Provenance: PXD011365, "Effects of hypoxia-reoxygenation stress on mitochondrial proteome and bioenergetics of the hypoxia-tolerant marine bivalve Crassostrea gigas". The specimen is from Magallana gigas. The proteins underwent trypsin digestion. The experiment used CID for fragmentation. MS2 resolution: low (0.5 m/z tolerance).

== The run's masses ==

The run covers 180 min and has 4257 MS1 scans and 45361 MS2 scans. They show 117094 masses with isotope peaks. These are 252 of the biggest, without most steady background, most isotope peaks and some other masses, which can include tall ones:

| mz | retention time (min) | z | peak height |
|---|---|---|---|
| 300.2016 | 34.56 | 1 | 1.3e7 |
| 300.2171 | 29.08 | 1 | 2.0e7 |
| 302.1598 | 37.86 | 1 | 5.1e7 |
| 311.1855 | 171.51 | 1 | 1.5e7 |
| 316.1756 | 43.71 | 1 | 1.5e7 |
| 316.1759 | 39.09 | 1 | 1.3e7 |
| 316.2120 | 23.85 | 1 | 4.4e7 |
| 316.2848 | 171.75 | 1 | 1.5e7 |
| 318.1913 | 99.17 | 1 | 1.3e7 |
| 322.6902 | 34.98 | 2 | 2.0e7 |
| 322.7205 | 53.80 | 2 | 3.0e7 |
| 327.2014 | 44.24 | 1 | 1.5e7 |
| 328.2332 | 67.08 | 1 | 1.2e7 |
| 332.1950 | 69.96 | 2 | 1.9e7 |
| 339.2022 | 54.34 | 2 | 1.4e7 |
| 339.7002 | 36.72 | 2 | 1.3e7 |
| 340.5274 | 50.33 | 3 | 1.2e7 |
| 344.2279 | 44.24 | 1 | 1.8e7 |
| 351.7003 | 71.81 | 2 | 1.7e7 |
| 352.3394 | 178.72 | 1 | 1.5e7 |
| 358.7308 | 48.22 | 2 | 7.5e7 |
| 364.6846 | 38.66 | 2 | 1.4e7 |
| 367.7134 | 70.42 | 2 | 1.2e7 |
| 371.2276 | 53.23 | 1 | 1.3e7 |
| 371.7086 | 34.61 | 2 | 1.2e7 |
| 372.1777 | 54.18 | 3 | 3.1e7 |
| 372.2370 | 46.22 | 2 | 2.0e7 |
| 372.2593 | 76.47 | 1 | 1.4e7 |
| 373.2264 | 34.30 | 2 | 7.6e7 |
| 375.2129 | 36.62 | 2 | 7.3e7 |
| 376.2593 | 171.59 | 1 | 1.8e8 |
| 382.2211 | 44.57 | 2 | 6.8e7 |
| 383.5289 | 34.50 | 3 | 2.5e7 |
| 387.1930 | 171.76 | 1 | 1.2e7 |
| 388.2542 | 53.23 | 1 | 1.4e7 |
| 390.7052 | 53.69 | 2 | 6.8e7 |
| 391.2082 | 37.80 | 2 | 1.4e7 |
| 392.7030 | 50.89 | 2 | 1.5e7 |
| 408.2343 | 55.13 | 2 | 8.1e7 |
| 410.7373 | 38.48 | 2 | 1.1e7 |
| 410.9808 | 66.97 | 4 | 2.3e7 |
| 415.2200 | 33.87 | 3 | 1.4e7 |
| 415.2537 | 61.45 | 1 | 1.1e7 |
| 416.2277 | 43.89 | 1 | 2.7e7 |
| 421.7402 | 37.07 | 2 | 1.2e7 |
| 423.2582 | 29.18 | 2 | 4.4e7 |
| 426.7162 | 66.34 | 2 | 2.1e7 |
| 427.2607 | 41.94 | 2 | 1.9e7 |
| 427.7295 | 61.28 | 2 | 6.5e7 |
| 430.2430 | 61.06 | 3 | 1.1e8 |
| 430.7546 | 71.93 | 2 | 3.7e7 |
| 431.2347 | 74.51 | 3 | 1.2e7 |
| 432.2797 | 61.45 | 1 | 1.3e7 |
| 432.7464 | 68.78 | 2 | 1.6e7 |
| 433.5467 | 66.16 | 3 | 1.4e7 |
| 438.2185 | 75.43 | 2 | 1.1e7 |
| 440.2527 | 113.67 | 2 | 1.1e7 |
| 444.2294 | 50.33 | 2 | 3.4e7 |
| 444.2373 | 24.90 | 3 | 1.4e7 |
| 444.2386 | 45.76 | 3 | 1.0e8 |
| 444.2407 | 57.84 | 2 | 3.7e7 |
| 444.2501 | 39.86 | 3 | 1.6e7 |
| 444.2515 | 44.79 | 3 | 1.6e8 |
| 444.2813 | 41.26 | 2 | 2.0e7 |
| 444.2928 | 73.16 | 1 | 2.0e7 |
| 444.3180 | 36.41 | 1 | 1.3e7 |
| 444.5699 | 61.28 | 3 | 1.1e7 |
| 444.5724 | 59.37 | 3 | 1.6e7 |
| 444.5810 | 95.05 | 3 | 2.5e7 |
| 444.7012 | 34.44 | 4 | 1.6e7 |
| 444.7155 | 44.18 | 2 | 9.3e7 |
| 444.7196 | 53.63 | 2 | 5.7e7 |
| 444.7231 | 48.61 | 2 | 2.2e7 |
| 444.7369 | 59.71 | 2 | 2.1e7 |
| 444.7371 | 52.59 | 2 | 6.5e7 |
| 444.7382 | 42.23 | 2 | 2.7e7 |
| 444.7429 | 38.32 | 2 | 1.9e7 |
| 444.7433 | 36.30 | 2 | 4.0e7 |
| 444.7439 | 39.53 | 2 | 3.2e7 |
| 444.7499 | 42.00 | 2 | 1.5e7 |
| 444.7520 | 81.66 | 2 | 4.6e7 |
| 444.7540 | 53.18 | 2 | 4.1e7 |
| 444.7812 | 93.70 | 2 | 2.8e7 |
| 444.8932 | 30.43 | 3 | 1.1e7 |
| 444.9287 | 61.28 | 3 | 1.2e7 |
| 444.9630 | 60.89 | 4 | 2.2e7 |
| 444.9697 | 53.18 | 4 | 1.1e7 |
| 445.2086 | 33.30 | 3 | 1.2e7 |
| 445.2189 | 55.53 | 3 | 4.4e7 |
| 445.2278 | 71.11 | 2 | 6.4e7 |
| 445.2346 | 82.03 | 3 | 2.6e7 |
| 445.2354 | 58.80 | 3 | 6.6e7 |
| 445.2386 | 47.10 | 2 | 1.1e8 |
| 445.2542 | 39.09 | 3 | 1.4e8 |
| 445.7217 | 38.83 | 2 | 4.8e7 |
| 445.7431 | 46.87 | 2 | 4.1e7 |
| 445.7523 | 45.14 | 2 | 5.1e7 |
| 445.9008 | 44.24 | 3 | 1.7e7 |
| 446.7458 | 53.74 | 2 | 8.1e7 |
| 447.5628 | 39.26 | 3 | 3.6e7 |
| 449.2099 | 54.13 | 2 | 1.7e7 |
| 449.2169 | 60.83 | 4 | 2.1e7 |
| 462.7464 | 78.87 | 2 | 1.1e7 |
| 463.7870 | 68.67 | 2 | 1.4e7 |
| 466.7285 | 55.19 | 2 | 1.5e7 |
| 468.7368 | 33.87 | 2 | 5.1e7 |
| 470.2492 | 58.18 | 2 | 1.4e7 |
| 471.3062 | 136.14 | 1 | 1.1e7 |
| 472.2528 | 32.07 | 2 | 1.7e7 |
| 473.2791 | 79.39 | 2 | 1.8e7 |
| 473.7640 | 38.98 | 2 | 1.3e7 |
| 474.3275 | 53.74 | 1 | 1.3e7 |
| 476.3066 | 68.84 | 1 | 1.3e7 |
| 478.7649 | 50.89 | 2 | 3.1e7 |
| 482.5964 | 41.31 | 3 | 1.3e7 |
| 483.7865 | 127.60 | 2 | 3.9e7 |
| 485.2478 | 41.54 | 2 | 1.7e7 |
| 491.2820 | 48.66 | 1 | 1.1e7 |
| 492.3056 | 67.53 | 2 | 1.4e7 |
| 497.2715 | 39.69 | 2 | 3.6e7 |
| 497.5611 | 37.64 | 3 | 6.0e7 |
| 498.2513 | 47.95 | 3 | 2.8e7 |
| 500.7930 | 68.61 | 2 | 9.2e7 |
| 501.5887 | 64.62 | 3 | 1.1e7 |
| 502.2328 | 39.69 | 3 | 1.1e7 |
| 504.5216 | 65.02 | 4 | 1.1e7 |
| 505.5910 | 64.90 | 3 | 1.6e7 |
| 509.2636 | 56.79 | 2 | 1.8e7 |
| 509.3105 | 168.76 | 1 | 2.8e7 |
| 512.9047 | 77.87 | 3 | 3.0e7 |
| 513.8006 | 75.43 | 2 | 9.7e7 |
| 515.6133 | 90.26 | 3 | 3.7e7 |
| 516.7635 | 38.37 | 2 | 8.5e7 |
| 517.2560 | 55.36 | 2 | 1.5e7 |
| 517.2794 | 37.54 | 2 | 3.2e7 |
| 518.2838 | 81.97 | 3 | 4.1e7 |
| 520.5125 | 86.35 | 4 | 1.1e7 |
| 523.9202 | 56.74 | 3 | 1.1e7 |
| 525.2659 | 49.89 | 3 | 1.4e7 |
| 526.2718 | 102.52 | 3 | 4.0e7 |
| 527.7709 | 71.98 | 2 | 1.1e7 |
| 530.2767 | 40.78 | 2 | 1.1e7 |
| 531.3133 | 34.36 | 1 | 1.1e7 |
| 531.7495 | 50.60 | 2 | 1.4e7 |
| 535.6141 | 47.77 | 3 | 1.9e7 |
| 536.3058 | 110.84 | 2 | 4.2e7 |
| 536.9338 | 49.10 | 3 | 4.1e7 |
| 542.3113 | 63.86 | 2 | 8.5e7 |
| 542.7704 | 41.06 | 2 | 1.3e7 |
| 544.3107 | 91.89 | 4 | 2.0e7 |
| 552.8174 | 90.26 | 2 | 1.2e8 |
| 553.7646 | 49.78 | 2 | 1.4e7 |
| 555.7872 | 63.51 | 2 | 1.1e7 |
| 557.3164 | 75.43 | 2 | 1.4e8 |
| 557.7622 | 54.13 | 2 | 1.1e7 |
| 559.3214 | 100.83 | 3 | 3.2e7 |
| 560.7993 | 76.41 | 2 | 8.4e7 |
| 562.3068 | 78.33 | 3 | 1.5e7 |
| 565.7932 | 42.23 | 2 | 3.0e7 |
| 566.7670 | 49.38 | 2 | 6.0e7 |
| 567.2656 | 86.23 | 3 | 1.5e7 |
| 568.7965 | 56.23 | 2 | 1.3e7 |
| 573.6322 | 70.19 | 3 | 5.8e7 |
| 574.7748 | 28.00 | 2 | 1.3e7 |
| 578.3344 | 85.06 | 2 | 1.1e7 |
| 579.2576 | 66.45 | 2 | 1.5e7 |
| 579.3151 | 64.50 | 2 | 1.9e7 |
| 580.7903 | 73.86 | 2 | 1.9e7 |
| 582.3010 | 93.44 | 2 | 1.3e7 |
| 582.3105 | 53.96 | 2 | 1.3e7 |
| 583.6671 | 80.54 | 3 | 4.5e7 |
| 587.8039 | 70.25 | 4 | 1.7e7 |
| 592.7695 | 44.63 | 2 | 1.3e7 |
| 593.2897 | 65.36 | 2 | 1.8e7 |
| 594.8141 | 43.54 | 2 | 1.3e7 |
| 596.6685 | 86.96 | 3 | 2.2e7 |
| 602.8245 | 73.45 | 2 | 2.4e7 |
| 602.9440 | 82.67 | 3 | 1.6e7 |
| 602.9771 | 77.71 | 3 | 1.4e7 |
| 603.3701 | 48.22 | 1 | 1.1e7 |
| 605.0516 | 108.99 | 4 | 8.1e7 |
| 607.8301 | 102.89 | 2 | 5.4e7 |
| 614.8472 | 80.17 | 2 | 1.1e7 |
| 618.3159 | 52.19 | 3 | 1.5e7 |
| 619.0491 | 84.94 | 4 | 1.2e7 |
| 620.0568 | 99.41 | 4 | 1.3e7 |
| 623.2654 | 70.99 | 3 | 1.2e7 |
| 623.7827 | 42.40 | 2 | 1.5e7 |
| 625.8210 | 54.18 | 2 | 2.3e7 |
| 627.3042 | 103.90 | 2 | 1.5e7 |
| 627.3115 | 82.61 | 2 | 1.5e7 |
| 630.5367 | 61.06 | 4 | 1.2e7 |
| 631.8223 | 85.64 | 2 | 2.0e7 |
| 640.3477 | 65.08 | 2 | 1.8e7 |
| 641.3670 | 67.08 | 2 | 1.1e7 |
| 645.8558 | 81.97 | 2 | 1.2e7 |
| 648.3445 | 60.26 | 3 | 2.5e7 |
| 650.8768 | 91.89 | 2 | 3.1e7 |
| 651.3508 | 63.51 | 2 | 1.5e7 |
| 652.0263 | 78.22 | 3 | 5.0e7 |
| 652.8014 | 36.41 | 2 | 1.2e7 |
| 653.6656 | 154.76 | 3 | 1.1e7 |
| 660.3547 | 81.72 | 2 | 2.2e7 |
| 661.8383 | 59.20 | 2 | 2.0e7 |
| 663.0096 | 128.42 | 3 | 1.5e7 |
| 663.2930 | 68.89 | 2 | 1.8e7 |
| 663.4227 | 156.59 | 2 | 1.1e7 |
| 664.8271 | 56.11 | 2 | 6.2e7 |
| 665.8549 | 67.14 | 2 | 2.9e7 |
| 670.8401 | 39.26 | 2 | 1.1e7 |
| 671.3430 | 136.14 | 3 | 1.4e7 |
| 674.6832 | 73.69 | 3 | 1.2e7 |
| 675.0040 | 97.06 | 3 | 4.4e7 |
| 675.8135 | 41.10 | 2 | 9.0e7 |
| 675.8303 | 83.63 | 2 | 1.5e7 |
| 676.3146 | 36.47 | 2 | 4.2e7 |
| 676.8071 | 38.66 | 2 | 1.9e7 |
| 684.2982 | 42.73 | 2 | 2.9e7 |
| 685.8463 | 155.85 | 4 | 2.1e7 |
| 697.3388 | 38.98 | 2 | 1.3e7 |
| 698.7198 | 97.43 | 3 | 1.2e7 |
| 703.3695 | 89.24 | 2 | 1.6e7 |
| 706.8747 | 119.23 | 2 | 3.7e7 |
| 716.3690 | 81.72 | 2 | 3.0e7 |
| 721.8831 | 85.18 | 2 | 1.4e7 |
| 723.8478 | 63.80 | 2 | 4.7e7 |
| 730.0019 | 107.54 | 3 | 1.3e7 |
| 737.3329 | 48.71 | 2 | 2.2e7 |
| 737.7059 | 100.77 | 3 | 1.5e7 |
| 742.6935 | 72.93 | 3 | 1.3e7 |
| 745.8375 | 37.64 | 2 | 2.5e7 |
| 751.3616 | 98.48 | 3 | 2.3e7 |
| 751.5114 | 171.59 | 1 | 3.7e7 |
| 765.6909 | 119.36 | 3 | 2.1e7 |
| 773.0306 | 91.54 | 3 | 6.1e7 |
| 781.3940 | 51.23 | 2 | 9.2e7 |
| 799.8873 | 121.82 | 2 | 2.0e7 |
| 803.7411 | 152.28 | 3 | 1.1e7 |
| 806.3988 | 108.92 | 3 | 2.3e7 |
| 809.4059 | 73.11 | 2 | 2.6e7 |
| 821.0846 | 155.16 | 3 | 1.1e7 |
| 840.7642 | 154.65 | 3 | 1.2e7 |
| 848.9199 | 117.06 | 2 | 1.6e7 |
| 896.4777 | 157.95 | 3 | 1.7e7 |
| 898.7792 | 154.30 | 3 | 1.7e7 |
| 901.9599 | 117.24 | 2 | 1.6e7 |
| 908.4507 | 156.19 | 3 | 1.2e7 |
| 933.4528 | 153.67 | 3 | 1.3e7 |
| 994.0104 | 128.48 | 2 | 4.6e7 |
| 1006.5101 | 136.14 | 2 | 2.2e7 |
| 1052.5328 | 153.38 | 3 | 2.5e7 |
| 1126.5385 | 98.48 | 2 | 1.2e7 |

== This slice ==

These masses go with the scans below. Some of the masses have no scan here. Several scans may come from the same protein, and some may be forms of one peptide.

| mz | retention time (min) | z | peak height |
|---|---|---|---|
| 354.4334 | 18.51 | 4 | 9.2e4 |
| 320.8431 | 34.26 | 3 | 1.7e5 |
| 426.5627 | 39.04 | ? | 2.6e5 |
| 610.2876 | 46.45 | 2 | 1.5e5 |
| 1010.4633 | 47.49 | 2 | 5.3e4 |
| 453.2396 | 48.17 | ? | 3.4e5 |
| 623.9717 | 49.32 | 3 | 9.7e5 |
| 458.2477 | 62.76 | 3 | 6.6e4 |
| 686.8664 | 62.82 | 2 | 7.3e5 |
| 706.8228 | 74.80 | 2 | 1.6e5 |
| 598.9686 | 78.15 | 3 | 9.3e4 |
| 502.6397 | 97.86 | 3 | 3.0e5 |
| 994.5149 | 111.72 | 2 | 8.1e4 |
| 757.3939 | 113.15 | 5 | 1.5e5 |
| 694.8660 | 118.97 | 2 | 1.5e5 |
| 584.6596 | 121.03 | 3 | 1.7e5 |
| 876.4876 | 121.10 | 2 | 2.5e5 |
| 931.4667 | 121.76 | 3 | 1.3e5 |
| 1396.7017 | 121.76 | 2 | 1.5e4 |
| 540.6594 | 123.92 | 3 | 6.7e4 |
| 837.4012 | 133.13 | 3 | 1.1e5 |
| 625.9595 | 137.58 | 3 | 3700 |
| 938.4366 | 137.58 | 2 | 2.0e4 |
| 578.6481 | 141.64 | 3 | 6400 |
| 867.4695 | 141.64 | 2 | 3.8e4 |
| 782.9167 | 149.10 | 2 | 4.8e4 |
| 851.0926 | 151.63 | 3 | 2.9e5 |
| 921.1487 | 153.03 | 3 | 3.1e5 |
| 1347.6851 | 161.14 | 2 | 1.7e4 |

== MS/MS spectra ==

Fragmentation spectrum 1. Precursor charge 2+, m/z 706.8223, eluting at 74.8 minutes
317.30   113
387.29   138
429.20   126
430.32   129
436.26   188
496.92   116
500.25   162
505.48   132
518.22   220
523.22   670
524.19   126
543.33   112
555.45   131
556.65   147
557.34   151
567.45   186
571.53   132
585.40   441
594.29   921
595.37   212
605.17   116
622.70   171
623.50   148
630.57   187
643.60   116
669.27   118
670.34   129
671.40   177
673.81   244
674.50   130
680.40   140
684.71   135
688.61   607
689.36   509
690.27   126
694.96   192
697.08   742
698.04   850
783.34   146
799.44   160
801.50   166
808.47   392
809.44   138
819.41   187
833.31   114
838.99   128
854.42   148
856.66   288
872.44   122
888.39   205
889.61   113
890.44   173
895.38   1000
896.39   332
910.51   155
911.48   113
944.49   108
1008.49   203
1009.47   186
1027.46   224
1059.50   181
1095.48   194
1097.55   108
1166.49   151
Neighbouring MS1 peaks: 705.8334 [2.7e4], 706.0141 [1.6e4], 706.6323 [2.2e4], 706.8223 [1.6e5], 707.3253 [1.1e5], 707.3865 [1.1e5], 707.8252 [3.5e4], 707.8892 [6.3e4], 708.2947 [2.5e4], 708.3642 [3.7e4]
Match: MDASLSTLASC[Carbamidomethyl]EK
ID confidence: high
Alternative assignments: n/a
Fragment ions:
436.26: y3
500.25: b5-H2O
518.22: b5
523.22: y4
524.19: y4 iso1
594.29: y5
595.37: y5 iso1
605.17: b6
698.04: p-H2O^2
808.47: y7
809.44: y7 iso1
819.41: b8
872.44: b9-H2O
890.44: b9
895.38: y8
896.39: y8 iso1
1008.49: y9
1095.48: y10
1166.49: y11

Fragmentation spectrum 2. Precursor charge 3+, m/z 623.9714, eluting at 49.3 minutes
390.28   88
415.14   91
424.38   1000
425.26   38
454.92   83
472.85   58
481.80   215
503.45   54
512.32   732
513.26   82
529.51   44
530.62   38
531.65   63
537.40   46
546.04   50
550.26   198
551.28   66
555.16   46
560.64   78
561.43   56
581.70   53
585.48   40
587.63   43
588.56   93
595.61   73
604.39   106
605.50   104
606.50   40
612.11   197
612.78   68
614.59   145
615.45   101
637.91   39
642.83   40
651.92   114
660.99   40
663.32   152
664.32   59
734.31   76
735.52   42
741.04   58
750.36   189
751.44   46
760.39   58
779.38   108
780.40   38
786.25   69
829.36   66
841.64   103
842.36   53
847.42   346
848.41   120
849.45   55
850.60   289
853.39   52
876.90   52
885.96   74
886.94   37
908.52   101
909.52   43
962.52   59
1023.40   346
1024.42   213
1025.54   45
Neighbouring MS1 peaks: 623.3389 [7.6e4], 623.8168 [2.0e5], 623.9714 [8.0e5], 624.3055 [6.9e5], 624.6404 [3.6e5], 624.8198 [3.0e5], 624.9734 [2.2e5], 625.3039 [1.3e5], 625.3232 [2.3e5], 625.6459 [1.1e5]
Match: VAQTHLEEDPSIC[Carbamidomethyl]GSVK
ID confidence: high
Alternative assignments: n/a
Fragment ions:
390.28: y4 or b7^2
424.38: y8^2
454.92: b8^2
481.80: y9^2
512.32: b9^2
550.26: y5
551.28: y5 iso1
604.39: b11^2
651.92: b12-H2O^2
660.99: b12^2
663.32: y6
664.32: y6 iso1
750.36: y7
779.38: b7
780.40: b7 iso1
847.42: y8
848.41: y8 iso1
850.60: y15^2
885.96: y16^2
908.52: b8
909.52: b8 iso1
962.52: y9
1023.40: b9
1024.42: b9 iso1

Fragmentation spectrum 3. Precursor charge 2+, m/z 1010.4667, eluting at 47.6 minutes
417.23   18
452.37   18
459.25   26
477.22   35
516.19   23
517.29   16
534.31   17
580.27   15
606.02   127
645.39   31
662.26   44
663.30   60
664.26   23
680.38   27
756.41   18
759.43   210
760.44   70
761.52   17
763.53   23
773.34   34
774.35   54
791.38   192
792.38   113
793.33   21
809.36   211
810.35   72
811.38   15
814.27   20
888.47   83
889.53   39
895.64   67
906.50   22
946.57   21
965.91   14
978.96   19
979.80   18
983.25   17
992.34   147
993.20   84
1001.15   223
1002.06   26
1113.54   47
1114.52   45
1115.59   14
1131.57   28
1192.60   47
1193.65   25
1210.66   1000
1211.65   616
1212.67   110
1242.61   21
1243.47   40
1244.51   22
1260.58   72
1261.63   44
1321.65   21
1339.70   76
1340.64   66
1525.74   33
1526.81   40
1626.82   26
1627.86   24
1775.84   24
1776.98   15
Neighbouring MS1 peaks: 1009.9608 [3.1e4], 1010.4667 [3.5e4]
Match: no confident match

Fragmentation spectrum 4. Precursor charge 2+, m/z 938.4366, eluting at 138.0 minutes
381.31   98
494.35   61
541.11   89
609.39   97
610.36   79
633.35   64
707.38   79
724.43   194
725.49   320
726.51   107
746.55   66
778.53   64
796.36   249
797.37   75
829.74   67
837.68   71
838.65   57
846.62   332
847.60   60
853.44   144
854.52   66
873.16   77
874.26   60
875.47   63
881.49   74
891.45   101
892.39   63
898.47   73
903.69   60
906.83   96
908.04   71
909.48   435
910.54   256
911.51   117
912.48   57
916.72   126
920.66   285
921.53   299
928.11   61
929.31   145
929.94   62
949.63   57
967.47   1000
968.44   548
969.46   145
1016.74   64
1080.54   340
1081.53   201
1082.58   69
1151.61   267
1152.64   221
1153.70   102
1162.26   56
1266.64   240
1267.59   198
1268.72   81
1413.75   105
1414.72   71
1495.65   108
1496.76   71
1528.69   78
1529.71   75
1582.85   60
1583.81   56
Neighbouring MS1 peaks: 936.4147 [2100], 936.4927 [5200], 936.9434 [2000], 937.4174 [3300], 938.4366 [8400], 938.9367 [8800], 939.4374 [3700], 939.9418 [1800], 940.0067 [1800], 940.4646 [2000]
Match: ALYDFDAINEDDLSFK
ID confidence: high
Alternative assignments: n/a
Fragment ions:
381.31: y3
494.35: y4
541.11: y9^2
609.39: y5
610.36: b5
724.43: y6
725.49: b6
726.51: b6 iso1
778.53: b7-H2O
796.36: b7
797.37: b7 iso1
846.62: y14^2
853.44: y7
854.52: y7 iso1
881.49: a8
891.45: b8-H2O
892.39: b8-H2O iso1
909.48: b8
910.54: b8 iso1
929.31: p-H2O^2
967.47: y8
968.44: y8 iso1
1080.54: y9
1081.53: y9 iso1
1151.61: y10
1266.64: y11
1267.59: b11
1268.72: b11 iso1
1413.75: y12
1414.72: y12 iso1
1495.65: b13
1496.76: b13 iso1
1528.69: y13
1529.71: y13 iso1
1582.85: b14
1583.81: b14 iso1

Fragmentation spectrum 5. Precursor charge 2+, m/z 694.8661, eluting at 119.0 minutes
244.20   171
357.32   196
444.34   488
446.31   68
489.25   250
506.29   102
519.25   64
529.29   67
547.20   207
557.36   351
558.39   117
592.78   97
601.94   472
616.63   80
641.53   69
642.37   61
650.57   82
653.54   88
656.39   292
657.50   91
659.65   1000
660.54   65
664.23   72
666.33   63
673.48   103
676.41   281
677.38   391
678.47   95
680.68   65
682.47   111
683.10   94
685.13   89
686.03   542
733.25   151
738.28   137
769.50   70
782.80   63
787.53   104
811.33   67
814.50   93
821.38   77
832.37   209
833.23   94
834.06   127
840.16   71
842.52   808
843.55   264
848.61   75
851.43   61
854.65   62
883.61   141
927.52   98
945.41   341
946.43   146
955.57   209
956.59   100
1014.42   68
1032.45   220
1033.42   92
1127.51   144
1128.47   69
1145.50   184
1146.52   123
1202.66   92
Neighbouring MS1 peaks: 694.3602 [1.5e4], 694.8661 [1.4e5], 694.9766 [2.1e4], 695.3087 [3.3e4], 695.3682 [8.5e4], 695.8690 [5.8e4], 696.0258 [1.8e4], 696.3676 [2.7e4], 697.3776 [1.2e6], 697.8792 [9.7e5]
Match: GESC[Carbamidomethyl]IWVISLPK
ID confidence: high
Alternative assignments: n/a
Fragment ions:
244.20: y2
357.32: y3
444.34: y4
519.25: a5
529.29: b5-H2O
547.20: b5
557.36: y5
558.39: y5 iso1
601.94: y10^2
656.39: y6
657.50: y6 iso1
666.33: y11^2
686.03: p-H2O^2
733.25: b6
832.37: b7
833.23: b7 iso1
842.52: y7
843.55: y7 iso1
927.52: b8-H2O
945.41: b8
946.43: b8 iso1
955.57: y8
956.59: y8 iso1
1014.42: b9-H2O
1032.45: b9
1033.42: b9 iso1
1127.51: b10-H2O
1128.47: b10-H2O iso1
1145.50: b10
1146.52: b10 iso1
1202.66: y10

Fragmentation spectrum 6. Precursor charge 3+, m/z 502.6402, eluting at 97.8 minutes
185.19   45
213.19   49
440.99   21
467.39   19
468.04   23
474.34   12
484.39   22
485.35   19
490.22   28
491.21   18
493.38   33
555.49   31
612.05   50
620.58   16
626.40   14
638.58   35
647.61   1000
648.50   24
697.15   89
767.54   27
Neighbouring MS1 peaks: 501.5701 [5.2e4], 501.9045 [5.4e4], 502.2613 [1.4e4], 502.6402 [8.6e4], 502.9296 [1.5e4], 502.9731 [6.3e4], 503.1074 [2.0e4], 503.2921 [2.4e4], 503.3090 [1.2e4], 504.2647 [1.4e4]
Match: IVALNDIGTVHILK
ID confidence: fairly high
Alternative assignments: n/a
Fragment ions:
185.19: a2
213.19: b2
555.49: y10^2
612.05: y11^2
626.40: b6
638.58: y12-H2O^2
647.61: y12^2
697.15: y13^2
767.54: y7

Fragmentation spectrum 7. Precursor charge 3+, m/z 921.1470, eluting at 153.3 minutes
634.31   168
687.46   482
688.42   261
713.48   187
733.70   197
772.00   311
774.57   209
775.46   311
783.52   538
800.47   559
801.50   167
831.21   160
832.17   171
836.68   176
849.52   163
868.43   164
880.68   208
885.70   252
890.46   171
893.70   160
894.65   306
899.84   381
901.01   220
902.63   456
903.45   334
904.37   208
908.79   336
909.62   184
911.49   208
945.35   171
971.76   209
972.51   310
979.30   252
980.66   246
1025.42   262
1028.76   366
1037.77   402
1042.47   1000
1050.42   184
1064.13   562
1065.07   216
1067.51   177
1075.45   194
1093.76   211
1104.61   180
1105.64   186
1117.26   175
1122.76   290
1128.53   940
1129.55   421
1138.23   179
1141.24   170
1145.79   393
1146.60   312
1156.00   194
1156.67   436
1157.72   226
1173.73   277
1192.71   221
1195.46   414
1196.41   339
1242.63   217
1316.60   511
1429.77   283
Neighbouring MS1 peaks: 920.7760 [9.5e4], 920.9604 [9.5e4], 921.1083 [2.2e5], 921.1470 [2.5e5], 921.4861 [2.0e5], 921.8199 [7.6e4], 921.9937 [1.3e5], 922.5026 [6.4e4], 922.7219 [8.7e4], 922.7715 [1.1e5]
Match: EQLGFYDRLPNLTGEQVLGLNLDR selected as M+1
ID confidence: medium
Alternative assignments: n/a
Fragment ions:
687.46: y6
688.42: y6 iso1
774.57: b13^2
800.47: y7
801.50: y7 iso1
899.84: y8
901.01: y8 iso1
1037.77: b18^2
1093.76: y19^2
1104.61: b9-H2O
1105.64: b9-NH3
1122.76: b20^2 or b9
1156.67: y10
1157.72: y10 iso1
1195.46: y21^2
1316.60: y23^2

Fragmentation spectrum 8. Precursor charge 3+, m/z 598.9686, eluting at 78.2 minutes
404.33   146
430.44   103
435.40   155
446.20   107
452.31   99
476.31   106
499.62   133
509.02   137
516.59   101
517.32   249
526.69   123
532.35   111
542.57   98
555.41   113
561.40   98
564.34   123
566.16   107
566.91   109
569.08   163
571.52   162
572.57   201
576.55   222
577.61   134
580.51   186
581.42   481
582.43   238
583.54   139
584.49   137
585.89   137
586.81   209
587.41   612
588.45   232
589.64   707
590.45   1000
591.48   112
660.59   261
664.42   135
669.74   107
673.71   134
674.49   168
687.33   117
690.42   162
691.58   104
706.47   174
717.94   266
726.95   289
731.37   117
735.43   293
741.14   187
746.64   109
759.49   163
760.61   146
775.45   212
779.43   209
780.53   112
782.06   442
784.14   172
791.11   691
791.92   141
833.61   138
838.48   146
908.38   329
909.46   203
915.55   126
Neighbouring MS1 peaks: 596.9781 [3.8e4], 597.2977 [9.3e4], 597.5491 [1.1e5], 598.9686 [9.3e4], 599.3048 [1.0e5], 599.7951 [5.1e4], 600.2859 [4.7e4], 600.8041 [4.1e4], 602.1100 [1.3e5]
Match: TLKPGAM[Oxidation]TAEDFLGEAK
ID confidence: fairly high
Alternative assignments: n/a
Fragment ions:
404.33: y4
509.02: b10^2
517.32: y5
664.42: y6
726.95: y14^2
779.43: y7
780.53: y7 iso1
782.06: y15-H2O^2
791.11: y15^2
908.38: y8
909.46: y8 iso1

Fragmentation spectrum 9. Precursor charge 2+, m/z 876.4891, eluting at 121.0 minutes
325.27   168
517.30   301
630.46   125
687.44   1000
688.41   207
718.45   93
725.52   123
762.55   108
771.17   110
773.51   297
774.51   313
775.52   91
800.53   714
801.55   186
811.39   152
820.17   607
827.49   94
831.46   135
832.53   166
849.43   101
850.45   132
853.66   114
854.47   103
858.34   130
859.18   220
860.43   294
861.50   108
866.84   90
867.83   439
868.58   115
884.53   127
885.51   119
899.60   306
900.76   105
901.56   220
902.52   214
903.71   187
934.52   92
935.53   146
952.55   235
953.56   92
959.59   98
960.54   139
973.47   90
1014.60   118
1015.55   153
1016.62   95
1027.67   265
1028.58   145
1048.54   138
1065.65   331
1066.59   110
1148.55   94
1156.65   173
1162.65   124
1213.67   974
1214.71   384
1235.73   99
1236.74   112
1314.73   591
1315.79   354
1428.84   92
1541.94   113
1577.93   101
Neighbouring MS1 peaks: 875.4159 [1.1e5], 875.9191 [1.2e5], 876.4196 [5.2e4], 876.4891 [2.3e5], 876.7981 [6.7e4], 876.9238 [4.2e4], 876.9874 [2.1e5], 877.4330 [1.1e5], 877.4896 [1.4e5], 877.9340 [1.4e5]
Match: LPNLTGEQVLGLNLDR
ID confidence: high
Alternative assignments: n/a
Fragment ions:
325.27: b3
517.30: y4
630.46: y5
687.44: y6
688.41: y6 iso1
725.52: b7
800.53: y7
801.55: y7 iso1
820.17: y15^2
867.83: p-H2O^2
899.60: y8
900.76: y8 iso1
934.52: b9-H2O
935.53: b9-NH3
952.55: b9
953.56: b9 iso1
1027.67: y9
1028.58: y9 iso1
1048.54: b10-NH3
1065.65: b10
1066.59: b10 iso1
1156.65: y10
1213.67: y11
1214.71: y11 iso1
1235.73: b12
1314.73: y12
1315.79: y12 iso1
1541.94: y14
1577.93: b15

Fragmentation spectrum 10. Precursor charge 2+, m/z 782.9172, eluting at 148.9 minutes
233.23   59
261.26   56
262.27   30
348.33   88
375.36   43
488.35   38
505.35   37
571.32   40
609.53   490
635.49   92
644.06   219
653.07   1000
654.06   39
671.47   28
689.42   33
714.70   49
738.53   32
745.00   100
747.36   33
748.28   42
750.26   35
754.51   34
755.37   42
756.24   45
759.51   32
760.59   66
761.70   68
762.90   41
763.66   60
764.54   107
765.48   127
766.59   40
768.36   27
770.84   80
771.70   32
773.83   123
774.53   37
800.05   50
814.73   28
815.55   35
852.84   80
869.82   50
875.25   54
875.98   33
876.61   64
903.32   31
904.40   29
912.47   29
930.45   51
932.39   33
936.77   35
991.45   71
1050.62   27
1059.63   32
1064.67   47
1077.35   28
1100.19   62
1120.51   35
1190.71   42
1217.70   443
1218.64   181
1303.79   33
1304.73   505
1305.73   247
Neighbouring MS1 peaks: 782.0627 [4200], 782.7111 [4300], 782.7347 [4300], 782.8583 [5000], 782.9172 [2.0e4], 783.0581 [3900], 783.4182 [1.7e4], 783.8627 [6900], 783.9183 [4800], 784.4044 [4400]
Match: FISPEDLQFLLDK
ID confidence: high
Alternative assignments: n/a
Fragment ions:
233.23: a2
261.26: b2
262.27: y2
348.33: b3
375.36: y3
488.35: y4
609.53: y10^2
635.49: y5
644.06: y11-H2O^2
653.07: y11^2
671.47: b6-H2O
689.42: b6
763.66: y6
773.83: p-H2O^2
876.61: y7
912.47: b8-H2O
930.45: b8
1059.63: b9-H2O
1190.71: b10
1217.70: y10
1218.64: y10 iso1
1303.79: b11
1304.73: y11
1305.73: y11 iso1

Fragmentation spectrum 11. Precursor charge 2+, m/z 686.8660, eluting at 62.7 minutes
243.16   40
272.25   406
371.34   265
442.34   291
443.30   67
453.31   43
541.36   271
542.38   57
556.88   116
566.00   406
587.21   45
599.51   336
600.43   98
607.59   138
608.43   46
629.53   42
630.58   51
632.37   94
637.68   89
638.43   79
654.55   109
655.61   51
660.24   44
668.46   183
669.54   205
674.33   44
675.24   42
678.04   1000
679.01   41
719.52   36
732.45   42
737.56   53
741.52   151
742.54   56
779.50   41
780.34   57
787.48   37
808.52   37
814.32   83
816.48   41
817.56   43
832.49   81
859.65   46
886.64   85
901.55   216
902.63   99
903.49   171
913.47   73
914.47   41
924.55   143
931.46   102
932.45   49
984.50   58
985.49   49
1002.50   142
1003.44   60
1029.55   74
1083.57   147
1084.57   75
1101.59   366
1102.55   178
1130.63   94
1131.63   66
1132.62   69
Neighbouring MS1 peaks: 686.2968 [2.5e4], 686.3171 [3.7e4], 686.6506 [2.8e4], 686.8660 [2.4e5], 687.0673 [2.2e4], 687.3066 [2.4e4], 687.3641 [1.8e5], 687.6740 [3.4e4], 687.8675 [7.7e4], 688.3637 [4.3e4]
Match: IETQC[Carbamidomethyl]SIVAVPR
ID confidence: high
Alternative assignments: n/a
Fragment ions:
243.16: b2
272.25: y2
371.34: y3
442.34: y4
443.30: y4 iso1
541.36: y5
542.38: y5 iso1
556.88: y10-H2O^2
566.00: y10^2
632.37: b5
654.55: y6
655.61: y6 iso1
678.04: p-H2O^2
741.52: y7
742.54: y7 iso1
832.49: b7
901.55: y8
902.63: y8 iso1
903.49: a8
913.47: b8-H2O
931.46: b8
932.45: b8 iso1
984.50: b9-H2O
1002.50: b9
1003.44: b9 iso1
1029.55: y9
1083.57: b10-H2O
1101.59: b10
1102.55: b10 iso1
1130.63: y10
1131.63: y10 iso1

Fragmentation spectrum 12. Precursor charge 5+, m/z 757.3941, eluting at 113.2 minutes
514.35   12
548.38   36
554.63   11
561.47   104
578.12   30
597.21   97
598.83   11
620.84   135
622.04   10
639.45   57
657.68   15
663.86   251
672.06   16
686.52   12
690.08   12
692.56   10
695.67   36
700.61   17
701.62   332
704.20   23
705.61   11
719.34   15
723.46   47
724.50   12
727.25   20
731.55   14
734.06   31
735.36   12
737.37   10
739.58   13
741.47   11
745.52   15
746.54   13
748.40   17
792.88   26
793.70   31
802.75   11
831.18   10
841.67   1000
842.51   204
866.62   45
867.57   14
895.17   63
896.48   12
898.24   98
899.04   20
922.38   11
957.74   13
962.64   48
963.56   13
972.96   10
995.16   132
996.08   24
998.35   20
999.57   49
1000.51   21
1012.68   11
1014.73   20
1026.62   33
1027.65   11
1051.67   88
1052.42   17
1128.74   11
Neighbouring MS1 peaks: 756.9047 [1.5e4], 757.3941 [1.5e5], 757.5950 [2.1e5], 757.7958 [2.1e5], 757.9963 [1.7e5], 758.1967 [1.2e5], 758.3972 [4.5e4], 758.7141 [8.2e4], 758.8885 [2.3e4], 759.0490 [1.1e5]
Match: TAHSVVRPASEAAPAASGAGAELPPGFDPQGILEDIRK
ID confidence: fairly high
Alternative assignments: n/a
Fragment ions:
597.21: b20^3
620.84: b21^3
639.45: b13^2
663.86: b22^3
701.62: b23^3
792.88: y14^2
841.67: y15^2
895.17: b20^2
898.24: y16^2
962.64: y17^2
995.16: b22^2
1026.62: y19^2
1051.67: b23^2

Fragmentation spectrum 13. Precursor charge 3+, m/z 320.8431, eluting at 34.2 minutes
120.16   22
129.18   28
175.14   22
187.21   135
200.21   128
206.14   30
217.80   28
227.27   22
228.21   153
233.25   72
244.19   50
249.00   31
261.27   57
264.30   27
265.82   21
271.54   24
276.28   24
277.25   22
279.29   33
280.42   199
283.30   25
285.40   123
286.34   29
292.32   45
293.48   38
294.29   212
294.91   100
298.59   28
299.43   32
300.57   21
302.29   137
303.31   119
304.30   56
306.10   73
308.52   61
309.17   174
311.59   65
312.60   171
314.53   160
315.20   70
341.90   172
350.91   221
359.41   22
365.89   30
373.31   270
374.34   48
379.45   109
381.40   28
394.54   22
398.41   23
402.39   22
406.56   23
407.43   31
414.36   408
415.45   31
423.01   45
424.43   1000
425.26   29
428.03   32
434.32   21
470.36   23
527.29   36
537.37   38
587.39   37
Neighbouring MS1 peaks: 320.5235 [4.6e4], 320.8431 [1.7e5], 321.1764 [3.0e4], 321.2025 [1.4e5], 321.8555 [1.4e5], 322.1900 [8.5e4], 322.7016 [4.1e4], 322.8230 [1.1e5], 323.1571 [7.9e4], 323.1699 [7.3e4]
Match: unknown

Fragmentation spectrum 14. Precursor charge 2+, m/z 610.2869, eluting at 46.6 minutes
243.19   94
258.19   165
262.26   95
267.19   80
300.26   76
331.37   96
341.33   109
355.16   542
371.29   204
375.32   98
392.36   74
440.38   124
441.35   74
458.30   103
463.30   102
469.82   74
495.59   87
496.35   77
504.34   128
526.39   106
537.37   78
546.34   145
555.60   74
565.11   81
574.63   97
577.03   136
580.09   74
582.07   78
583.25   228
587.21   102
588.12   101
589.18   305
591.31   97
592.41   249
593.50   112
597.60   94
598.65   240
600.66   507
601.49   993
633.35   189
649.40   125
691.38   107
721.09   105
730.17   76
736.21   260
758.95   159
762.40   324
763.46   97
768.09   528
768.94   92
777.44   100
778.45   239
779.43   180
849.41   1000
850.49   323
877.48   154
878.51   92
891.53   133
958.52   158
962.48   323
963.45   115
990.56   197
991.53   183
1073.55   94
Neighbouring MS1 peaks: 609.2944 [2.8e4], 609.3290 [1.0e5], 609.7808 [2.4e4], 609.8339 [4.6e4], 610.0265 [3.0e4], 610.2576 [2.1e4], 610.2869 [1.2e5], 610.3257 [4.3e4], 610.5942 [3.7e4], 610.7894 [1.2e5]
Match: AGELSEEEIDK
ID confidence: high
Alternative assignments: n/a
Fragment ions:
258.19: b3
262.26: y2
371.29: b4
375.32: y3
458.30: b5
504.34: y4
546.34: y9^2
587.21: b6
601.49: p-H2O^2
633.35: y5
762.40: y6
763.46: y6 iso1
849.41: y7
850.49: y7 iso1
958.52: b9
962.48: y8
963.45: y8 iso1
1073.55: b10

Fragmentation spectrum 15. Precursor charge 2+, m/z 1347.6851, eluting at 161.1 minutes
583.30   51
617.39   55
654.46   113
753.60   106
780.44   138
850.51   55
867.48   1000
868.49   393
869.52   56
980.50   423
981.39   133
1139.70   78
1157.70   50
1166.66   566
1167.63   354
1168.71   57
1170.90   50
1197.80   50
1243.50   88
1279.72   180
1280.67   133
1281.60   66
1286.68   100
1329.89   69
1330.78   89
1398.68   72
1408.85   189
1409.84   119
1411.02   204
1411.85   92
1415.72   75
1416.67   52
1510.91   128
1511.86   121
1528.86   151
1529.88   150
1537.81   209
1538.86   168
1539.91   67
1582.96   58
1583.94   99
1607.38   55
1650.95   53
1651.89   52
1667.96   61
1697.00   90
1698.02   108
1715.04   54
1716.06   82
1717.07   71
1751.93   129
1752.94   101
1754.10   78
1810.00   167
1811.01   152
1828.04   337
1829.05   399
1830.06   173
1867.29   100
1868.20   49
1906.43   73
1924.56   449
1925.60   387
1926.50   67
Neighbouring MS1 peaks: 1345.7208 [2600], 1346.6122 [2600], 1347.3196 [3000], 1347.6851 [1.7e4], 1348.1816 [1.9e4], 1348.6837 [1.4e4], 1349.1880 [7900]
Match: SLTGLEAVGDTLEELWISYNNIEK
ID confidence: high
Alternative assignments: n/a
Fragment ions:
583.30: b6-H2O
617.39: y5
654.46: b7-H2O
753.60: b8-H2O
780.44: y6
850.51: y7-NH3
867.48: y7
868.49: y7 iso1
980.50: y8
981.39: y8 iso1
1139.70: b12-H2O
1157.70: b12
1166.66: y9
1167.63: y9 iso1
1279.72: y10
1280.67: y10 iso1
1286.68: b13
1398.68: b14-NH3
1408.85: y11
1409.84: y11 iso1
1415.72: b14
1416.67: b14 iso1
1510.91: b15-H2O
1511.86: b15-H2O iso1
1528.86: b15
1529.88: b15 iso1
1537.81: y12
1538.86: y12 iso1
1650.95: y13
1651.89: y13 iso1
1697.00: b16-H2O
1698.02: b16-H2O iso1
1715.04: b16
1751.93: y14
1752.94: y14 iso1
1810.00: b17-H2O
1811.01: b17-H2O iso1
1828.04: b17
1829.05: b17 iso1

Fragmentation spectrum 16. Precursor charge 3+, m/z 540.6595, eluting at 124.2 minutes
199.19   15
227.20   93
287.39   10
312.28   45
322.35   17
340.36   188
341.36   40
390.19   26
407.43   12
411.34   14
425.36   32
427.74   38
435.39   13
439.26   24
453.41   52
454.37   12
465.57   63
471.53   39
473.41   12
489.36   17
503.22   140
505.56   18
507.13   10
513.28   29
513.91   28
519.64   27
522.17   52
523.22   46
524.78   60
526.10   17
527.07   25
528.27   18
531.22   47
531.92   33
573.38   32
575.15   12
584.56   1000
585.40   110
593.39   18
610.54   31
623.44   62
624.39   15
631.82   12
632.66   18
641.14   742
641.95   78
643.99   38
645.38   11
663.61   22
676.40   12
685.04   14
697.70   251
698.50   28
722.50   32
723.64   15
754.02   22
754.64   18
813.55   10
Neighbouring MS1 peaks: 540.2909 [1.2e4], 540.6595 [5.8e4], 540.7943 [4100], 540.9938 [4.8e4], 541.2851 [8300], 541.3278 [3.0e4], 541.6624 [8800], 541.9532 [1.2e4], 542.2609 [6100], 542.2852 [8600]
Match: [Acetyl]-ALILPEKFQHILR
ID confidence: high
Alternative assignments: n/a
Fragment ions:
227.20: b2
312.28: a3
340.36: b3 or b6^2
453.41: b4
454.37: b4 iso1
471.53: y7^2
503.22: y12^3
584.56: y9^2
610.54: b10^2
641.14: y10^2
697.70: y11^2
754.02: y12^2

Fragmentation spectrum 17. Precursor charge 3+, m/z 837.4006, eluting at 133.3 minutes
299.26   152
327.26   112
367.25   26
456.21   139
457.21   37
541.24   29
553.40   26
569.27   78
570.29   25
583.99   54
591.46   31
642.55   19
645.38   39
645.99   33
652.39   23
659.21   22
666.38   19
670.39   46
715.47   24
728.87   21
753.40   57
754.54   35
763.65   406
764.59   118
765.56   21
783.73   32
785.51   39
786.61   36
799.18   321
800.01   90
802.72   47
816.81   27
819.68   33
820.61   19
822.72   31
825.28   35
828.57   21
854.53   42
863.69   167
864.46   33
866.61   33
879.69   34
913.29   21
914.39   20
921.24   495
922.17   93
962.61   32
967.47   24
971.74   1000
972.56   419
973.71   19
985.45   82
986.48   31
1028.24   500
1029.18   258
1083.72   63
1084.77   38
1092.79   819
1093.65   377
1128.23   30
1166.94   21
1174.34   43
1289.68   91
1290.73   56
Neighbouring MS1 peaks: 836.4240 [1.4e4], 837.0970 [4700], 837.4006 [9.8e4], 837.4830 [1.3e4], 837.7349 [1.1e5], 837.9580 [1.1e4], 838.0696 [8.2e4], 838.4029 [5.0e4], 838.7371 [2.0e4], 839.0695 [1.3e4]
Match: YYEITDEAPYVHYLSLYQSR
ID confidence: high
Alternative assignments: n/a
Fragment ions:
299.26: a2
327.26: b2
456.21: b3
457.21: b3 iso1
553.40: y4
569.27: b4
570.29: b4 iso1
652.39: b5-H2O
666.38: y5
670.39: b5
753.40: y6
754.54: y6 iso1
763.65: y12^2
785.51: b6
799.18: y13^2
863.69: y14^2
866.61: y7
921.24: y15^2
967.47: b8-H2O
971.74: y16^2
985.45: b8
986.48: b8 iso1
1028.24: y17^2
1092.79: y18^2
1174.34: y19^2

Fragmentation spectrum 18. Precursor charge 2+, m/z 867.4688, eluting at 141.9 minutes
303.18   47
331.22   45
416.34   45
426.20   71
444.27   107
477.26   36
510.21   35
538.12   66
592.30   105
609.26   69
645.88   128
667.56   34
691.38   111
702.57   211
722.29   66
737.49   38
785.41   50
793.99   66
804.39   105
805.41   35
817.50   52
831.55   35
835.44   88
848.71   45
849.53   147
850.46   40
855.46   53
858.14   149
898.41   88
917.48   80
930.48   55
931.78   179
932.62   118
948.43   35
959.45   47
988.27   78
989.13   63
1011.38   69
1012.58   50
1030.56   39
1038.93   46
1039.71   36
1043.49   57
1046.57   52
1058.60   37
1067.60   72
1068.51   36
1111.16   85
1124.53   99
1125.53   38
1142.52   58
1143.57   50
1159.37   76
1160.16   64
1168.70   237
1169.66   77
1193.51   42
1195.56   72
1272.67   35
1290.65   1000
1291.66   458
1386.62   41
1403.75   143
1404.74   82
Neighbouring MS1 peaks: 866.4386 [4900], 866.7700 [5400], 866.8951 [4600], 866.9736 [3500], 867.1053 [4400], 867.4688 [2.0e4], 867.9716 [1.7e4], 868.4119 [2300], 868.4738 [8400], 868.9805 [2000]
Match: SSGVLPFELIVDQTTK
ID confidence: high
Alternative assignments: n/a
Fragment ions:
303.18: a4
416.34: a5
426.20: b5-H2O
444.27: b5
477.26: y4
592.30: y5
645.88: y11^2
691.38: y6
702.57: y12^2
804.39: y7
805.41: y7 iso1
817.50: b8
917.48: y8
930.48: b9
1043.49: b10
1046.57: y9
1124.53: b11-H2O
1125.53: b11-H2O iso1
1142.52: b11
1143.57: b11 iso1
1272.67: y11-H2O
1290.65: y11
1291.66: y11 iso1
1403.75: y12
1404.74: y12 iso1

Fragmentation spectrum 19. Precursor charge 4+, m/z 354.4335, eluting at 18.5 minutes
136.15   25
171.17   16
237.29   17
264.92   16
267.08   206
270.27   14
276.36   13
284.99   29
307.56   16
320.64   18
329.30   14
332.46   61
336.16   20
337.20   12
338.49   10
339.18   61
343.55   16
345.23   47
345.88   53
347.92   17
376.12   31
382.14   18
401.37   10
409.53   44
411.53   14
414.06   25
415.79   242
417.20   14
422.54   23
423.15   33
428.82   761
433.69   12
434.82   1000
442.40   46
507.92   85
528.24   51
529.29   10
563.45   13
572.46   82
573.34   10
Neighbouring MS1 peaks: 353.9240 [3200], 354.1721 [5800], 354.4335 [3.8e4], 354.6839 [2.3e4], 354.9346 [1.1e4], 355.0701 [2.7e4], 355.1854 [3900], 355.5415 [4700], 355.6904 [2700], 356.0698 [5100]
Match: IGTEMGHSEAVKR
ID confidence: high
Alternative assignments: n/a
Fragment ions:
267.08: b5^2
345.23: y6^2
415.79: y11^3
428.82: y12-H2O^3
434.82: y12^3
442.40: y8^2
507.92: y9^2
572.46: y10^2

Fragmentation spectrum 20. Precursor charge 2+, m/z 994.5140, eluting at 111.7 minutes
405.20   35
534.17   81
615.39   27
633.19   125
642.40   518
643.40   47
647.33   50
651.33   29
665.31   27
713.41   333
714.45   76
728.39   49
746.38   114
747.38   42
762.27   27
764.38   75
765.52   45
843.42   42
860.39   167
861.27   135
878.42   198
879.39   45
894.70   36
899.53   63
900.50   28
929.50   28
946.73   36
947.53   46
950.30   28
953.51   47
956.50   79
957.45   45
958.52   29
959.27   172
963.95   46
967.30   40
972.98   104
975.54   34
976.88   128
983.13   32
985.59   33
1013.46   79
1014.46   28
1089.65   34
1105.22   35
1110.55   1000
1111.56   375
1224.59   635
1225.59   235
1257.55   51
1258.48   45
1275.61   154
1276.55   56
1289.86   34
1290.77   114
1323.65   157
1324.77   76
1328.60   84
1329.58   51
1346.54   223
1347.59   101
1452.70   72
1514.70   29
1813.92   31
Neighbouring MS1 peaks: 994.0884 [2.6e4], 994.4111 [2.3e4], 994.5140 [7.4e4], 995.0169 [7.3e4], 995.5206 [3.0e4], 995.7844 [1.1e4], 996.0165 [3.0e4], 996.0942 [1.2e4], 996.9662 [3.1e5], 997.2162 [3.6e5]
Match: ISYTAEVNPGGWAPASVLR
ID confidence: high
Alternative assignments: n/a
Fragment ions:
642.40: y6
643.40: y6 iso1
647.33: b6-H2O
665.31: b6
713.41: y7
714.45: y7 iso1
746.38: b7-H2O
747.38: b7-H2O iso1
762.27: y15^2
764.38: b7
765.52: b7 iso1
860.39: b8-H2O
878.42: b8
879.39: b8 iso1
899.53: y8
900.50: y8 iso1
947.53: a9
956.50: y9
975.54: b9
985.59: p-H2O^2
1013.46: y10
1110.55: y11
1111.56: y11 iso1
1224.59: y12
1225.59: y12 iso1
1257.55: b12-H2O
1275.61: b12
1276.55: b12 iso1
1323.65: y13
1324.77: y13 iso1
1328.60: b13-H2O
1346.54: b13
1347.59: b13 iso1
1452.70: y14
1514.70: b15
1813.92: b18

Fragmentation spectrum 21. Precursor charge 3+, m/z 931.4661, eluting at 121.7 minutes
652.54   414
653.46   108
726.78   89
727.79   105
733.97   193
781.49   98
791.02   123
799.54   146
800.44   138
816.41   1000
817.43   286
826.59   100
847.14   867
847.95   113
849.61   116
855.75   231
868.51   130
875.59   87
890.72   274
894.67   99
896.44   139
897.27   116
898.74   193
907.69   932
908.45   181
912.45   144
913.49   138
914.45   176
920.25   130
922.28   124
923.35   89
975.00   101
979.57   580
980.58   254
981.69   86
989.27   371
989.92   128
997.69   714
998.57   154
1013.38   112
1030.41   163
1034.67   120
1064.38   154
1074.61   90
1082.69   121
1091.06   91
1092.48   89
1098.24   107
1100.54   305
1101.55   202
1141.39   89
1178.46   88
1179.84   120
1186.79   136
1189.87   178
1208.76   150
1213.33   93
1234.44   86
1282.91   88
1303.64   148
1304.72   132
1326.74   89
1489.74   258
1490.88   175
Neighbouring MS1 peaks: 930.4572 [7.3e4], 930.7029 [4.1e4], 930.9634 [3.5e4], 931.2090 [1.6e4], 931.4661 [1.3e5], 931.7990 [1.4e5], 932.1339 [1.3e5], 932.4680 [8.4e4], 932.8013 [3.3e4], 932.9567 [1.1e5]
Match: TLISPEGTITSPEYPNLYPLNANC[Carbamidomethyl]K
ID confidence: fairly high
Alternative assignments: n/a
Fragment ions:
652.54: y11^2
733.97: y12^2
816.41: y7
817.43: y7 iso1
847.14: y14^2
890.72: y15^2
907.69: b17^2
912.45: b9
979.57: y8
980.58: y8 iso1
989.27: b18^2
997.69: y17^2
1092.48: y9
1100.54: b11
1101.55: b11 iso1
1186.79: b22^2
1189.87: y21^2
1303.64: y11
1304.72: y11 iso1
1326.74: b13
1489.74: b14
1490.88: b14 iso1

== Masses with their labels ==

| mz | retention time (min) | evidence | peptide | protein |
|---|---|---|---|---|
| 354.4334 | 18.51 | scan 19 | IGTEMGHSEAVKR | Tetratricopeptide repeat protein 19, mitochondrial (A0A8W8KNB9) |
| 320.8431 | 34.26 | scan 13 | unknown | - |
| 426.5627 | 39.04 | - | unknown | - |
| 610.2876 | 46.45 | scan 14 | AGELSEEEIDK | Small ribosomal subunit protein uS13 (A0A8W8KS21) |
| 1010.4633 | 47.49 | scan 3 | unknown | - |
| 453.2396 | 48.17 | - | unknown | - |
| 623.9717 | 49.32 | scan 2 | VAQTHLEEDPSIC[Carbamidomethyl]GSVK | Ubiquinone biosynthesis O-methyltransferase, mitochondrial (A0A8W8JA11) |
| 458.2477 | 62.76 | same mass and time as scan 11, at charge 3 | IETQC[Carbamidomethyl]SIVAVPR | CUB domain-containing protein (A0A8W8LD51) |
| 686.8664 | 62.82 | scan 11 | IETQC[Carbamidomethyl]SIVAVPR | CUB domain-containing protein (A0A8W8LD51) |
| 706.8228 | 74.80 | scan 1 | MDASLSTLASC[Carbamidomethyl]EK | Dynein axonemal light chain 1 (A0A8W8I203) |
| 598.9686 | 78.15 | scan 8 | TLKPGAM[Oxidation]TAEDFLGEAK | Tyrosine-protein kinase (A0A8W8KK71) |
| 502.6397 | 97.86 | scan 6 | IVALNDIGTVHILK | Tetratricopeptide repeat protein 19, mitochondrial (A0A8W8KNB9) |
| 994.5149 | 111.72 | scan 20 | ISYTAEVNPGGWAPASVLR | Collagen type IV alpha-3-binding protein (K1RCW2) |
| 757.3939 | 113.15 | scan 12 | TAHSVVRPASEAAPAASGAGAELPPGFDPQGILEDIRK | Coronin (A0A8W8K6E2) |
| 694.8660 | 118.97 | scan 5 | GESC[Carbamidomethyl]IWVISLPK | CUB domain-containing protein (A0A8W8LD51) |
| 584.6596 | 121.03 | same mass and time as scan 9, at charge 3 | LPNLTGEQVLGLNLDR | Small ribosomal subunit protein bS16m (A0A8W8HKU5) |
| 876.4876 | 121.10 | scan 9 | LPNLTGEQVLGLNLDR | Small ribosomal subunit protein bS16m (A0A8W8HKU5) |
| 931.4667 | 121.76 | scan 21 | TLISPEGTITSPEYPNLYPLNANC[Carbamidomethyl]K | CUB domain-containing protein (A0A8W8LD51) |
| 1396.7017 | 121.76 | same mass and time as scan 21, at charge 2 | TLISPEGTITSPEYPNLYPLNANC[Carbamidomethyl]K | CUB domain-containing protein (A0A8W8LD51) |
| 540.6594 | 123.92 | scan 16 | [Acetyl]-ALILPEKFQHILR | Small ribosomal subunit protein uS13 (A0A8W8KS21) |
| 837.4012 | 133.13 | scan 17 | YYEITDEAPYVHYLSLYQSR | Coronin (A0A8W8K6E2) |
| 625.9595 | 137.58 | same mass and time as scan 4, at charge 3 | ALYDFDAINEDDLSFK | Tyrosine-protein kinase (A0A8W8KK71) |
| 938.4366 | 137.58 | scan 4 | ALYDFDAINEDDLSFK | Tyrosine-protein kinase (A0A8W8KK71) |
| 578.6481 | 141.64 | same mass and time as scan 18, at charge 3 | SSGVLPFELIVDQTTK | DUF5580 domain-containing protein (K1P5A8) |
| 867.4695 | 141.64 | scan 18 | SSGVLPFELIVDQTTK | DUF5580 domain-containing protein (K1P5A8) |
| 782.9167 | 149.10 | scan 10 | FISPEDLQFLLDK | Ubiquinone biosynthesis O-methyltransferase, mitochondrial (A0A8W8JA11) |
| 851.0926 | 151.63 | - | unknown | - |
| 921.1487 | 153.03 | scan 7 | EQLGFYDRLPNLTGEQVLGLNLDR selected as M+1 (uncertain) | Small ribosomal subunit protein bS16m (A0A8W8HKU5), if the peptide is right |
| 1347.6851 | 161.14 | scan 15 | SLTGLEAVGDTLEELWISYNNIEK | Dynein axonemal light chain 1 (A0A8W8I203) |

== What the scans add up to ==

- Scans 1 and 15: 2 peptides of Dynein axonemal light chain 1 (A0A8W8I203, Magallana gigas). These scans cover residues 41-53 and 85-108 of its 193 residues.
- Scans 2 and 10: 2 peptides of Ubiquinone biosynthesis O-methyltransferase, mitochondrial (A0A8W8JA11, Magallana gigas). These scans cover residues 129-145 and 230-242 of its 300 residues.
- Scans 4 and 8: 2 peptides of Tyrosine-protein kinase (A0A8W8KK71, Magallana gigas). These scans cover residues 57-72 and 263-279 of its 505 residues.
- Scans 5, 11 and 21: 3 peptides of CUB domain-containing protein (A0A8W8LD51, Magallana gigas). These scans cover residues 107-118, 207-231 and 342-353 of its 516 residues.
- Scans 6 and 19: 2 peptides of Tetratricopeptide repeat protein 19, mitochondrial (A0A8W8KNB9, Magallana gigas). These scans cover residues 270-283 and 338-350 of its 362 residues.
- Scans 12 and 17: 2 peptides of Coronin (A0A8W8K6E2, Magallana gigas). These scans cover residues 293-312 and 436-473 of its 509 residues.
- Scans 14 and 16: 2 peptides of Small ribosomal subunit protein uS13 (A0A8W8KS21, Magallana gigas). These scans cover residues 2-14 and 56-66 of its 152 residues.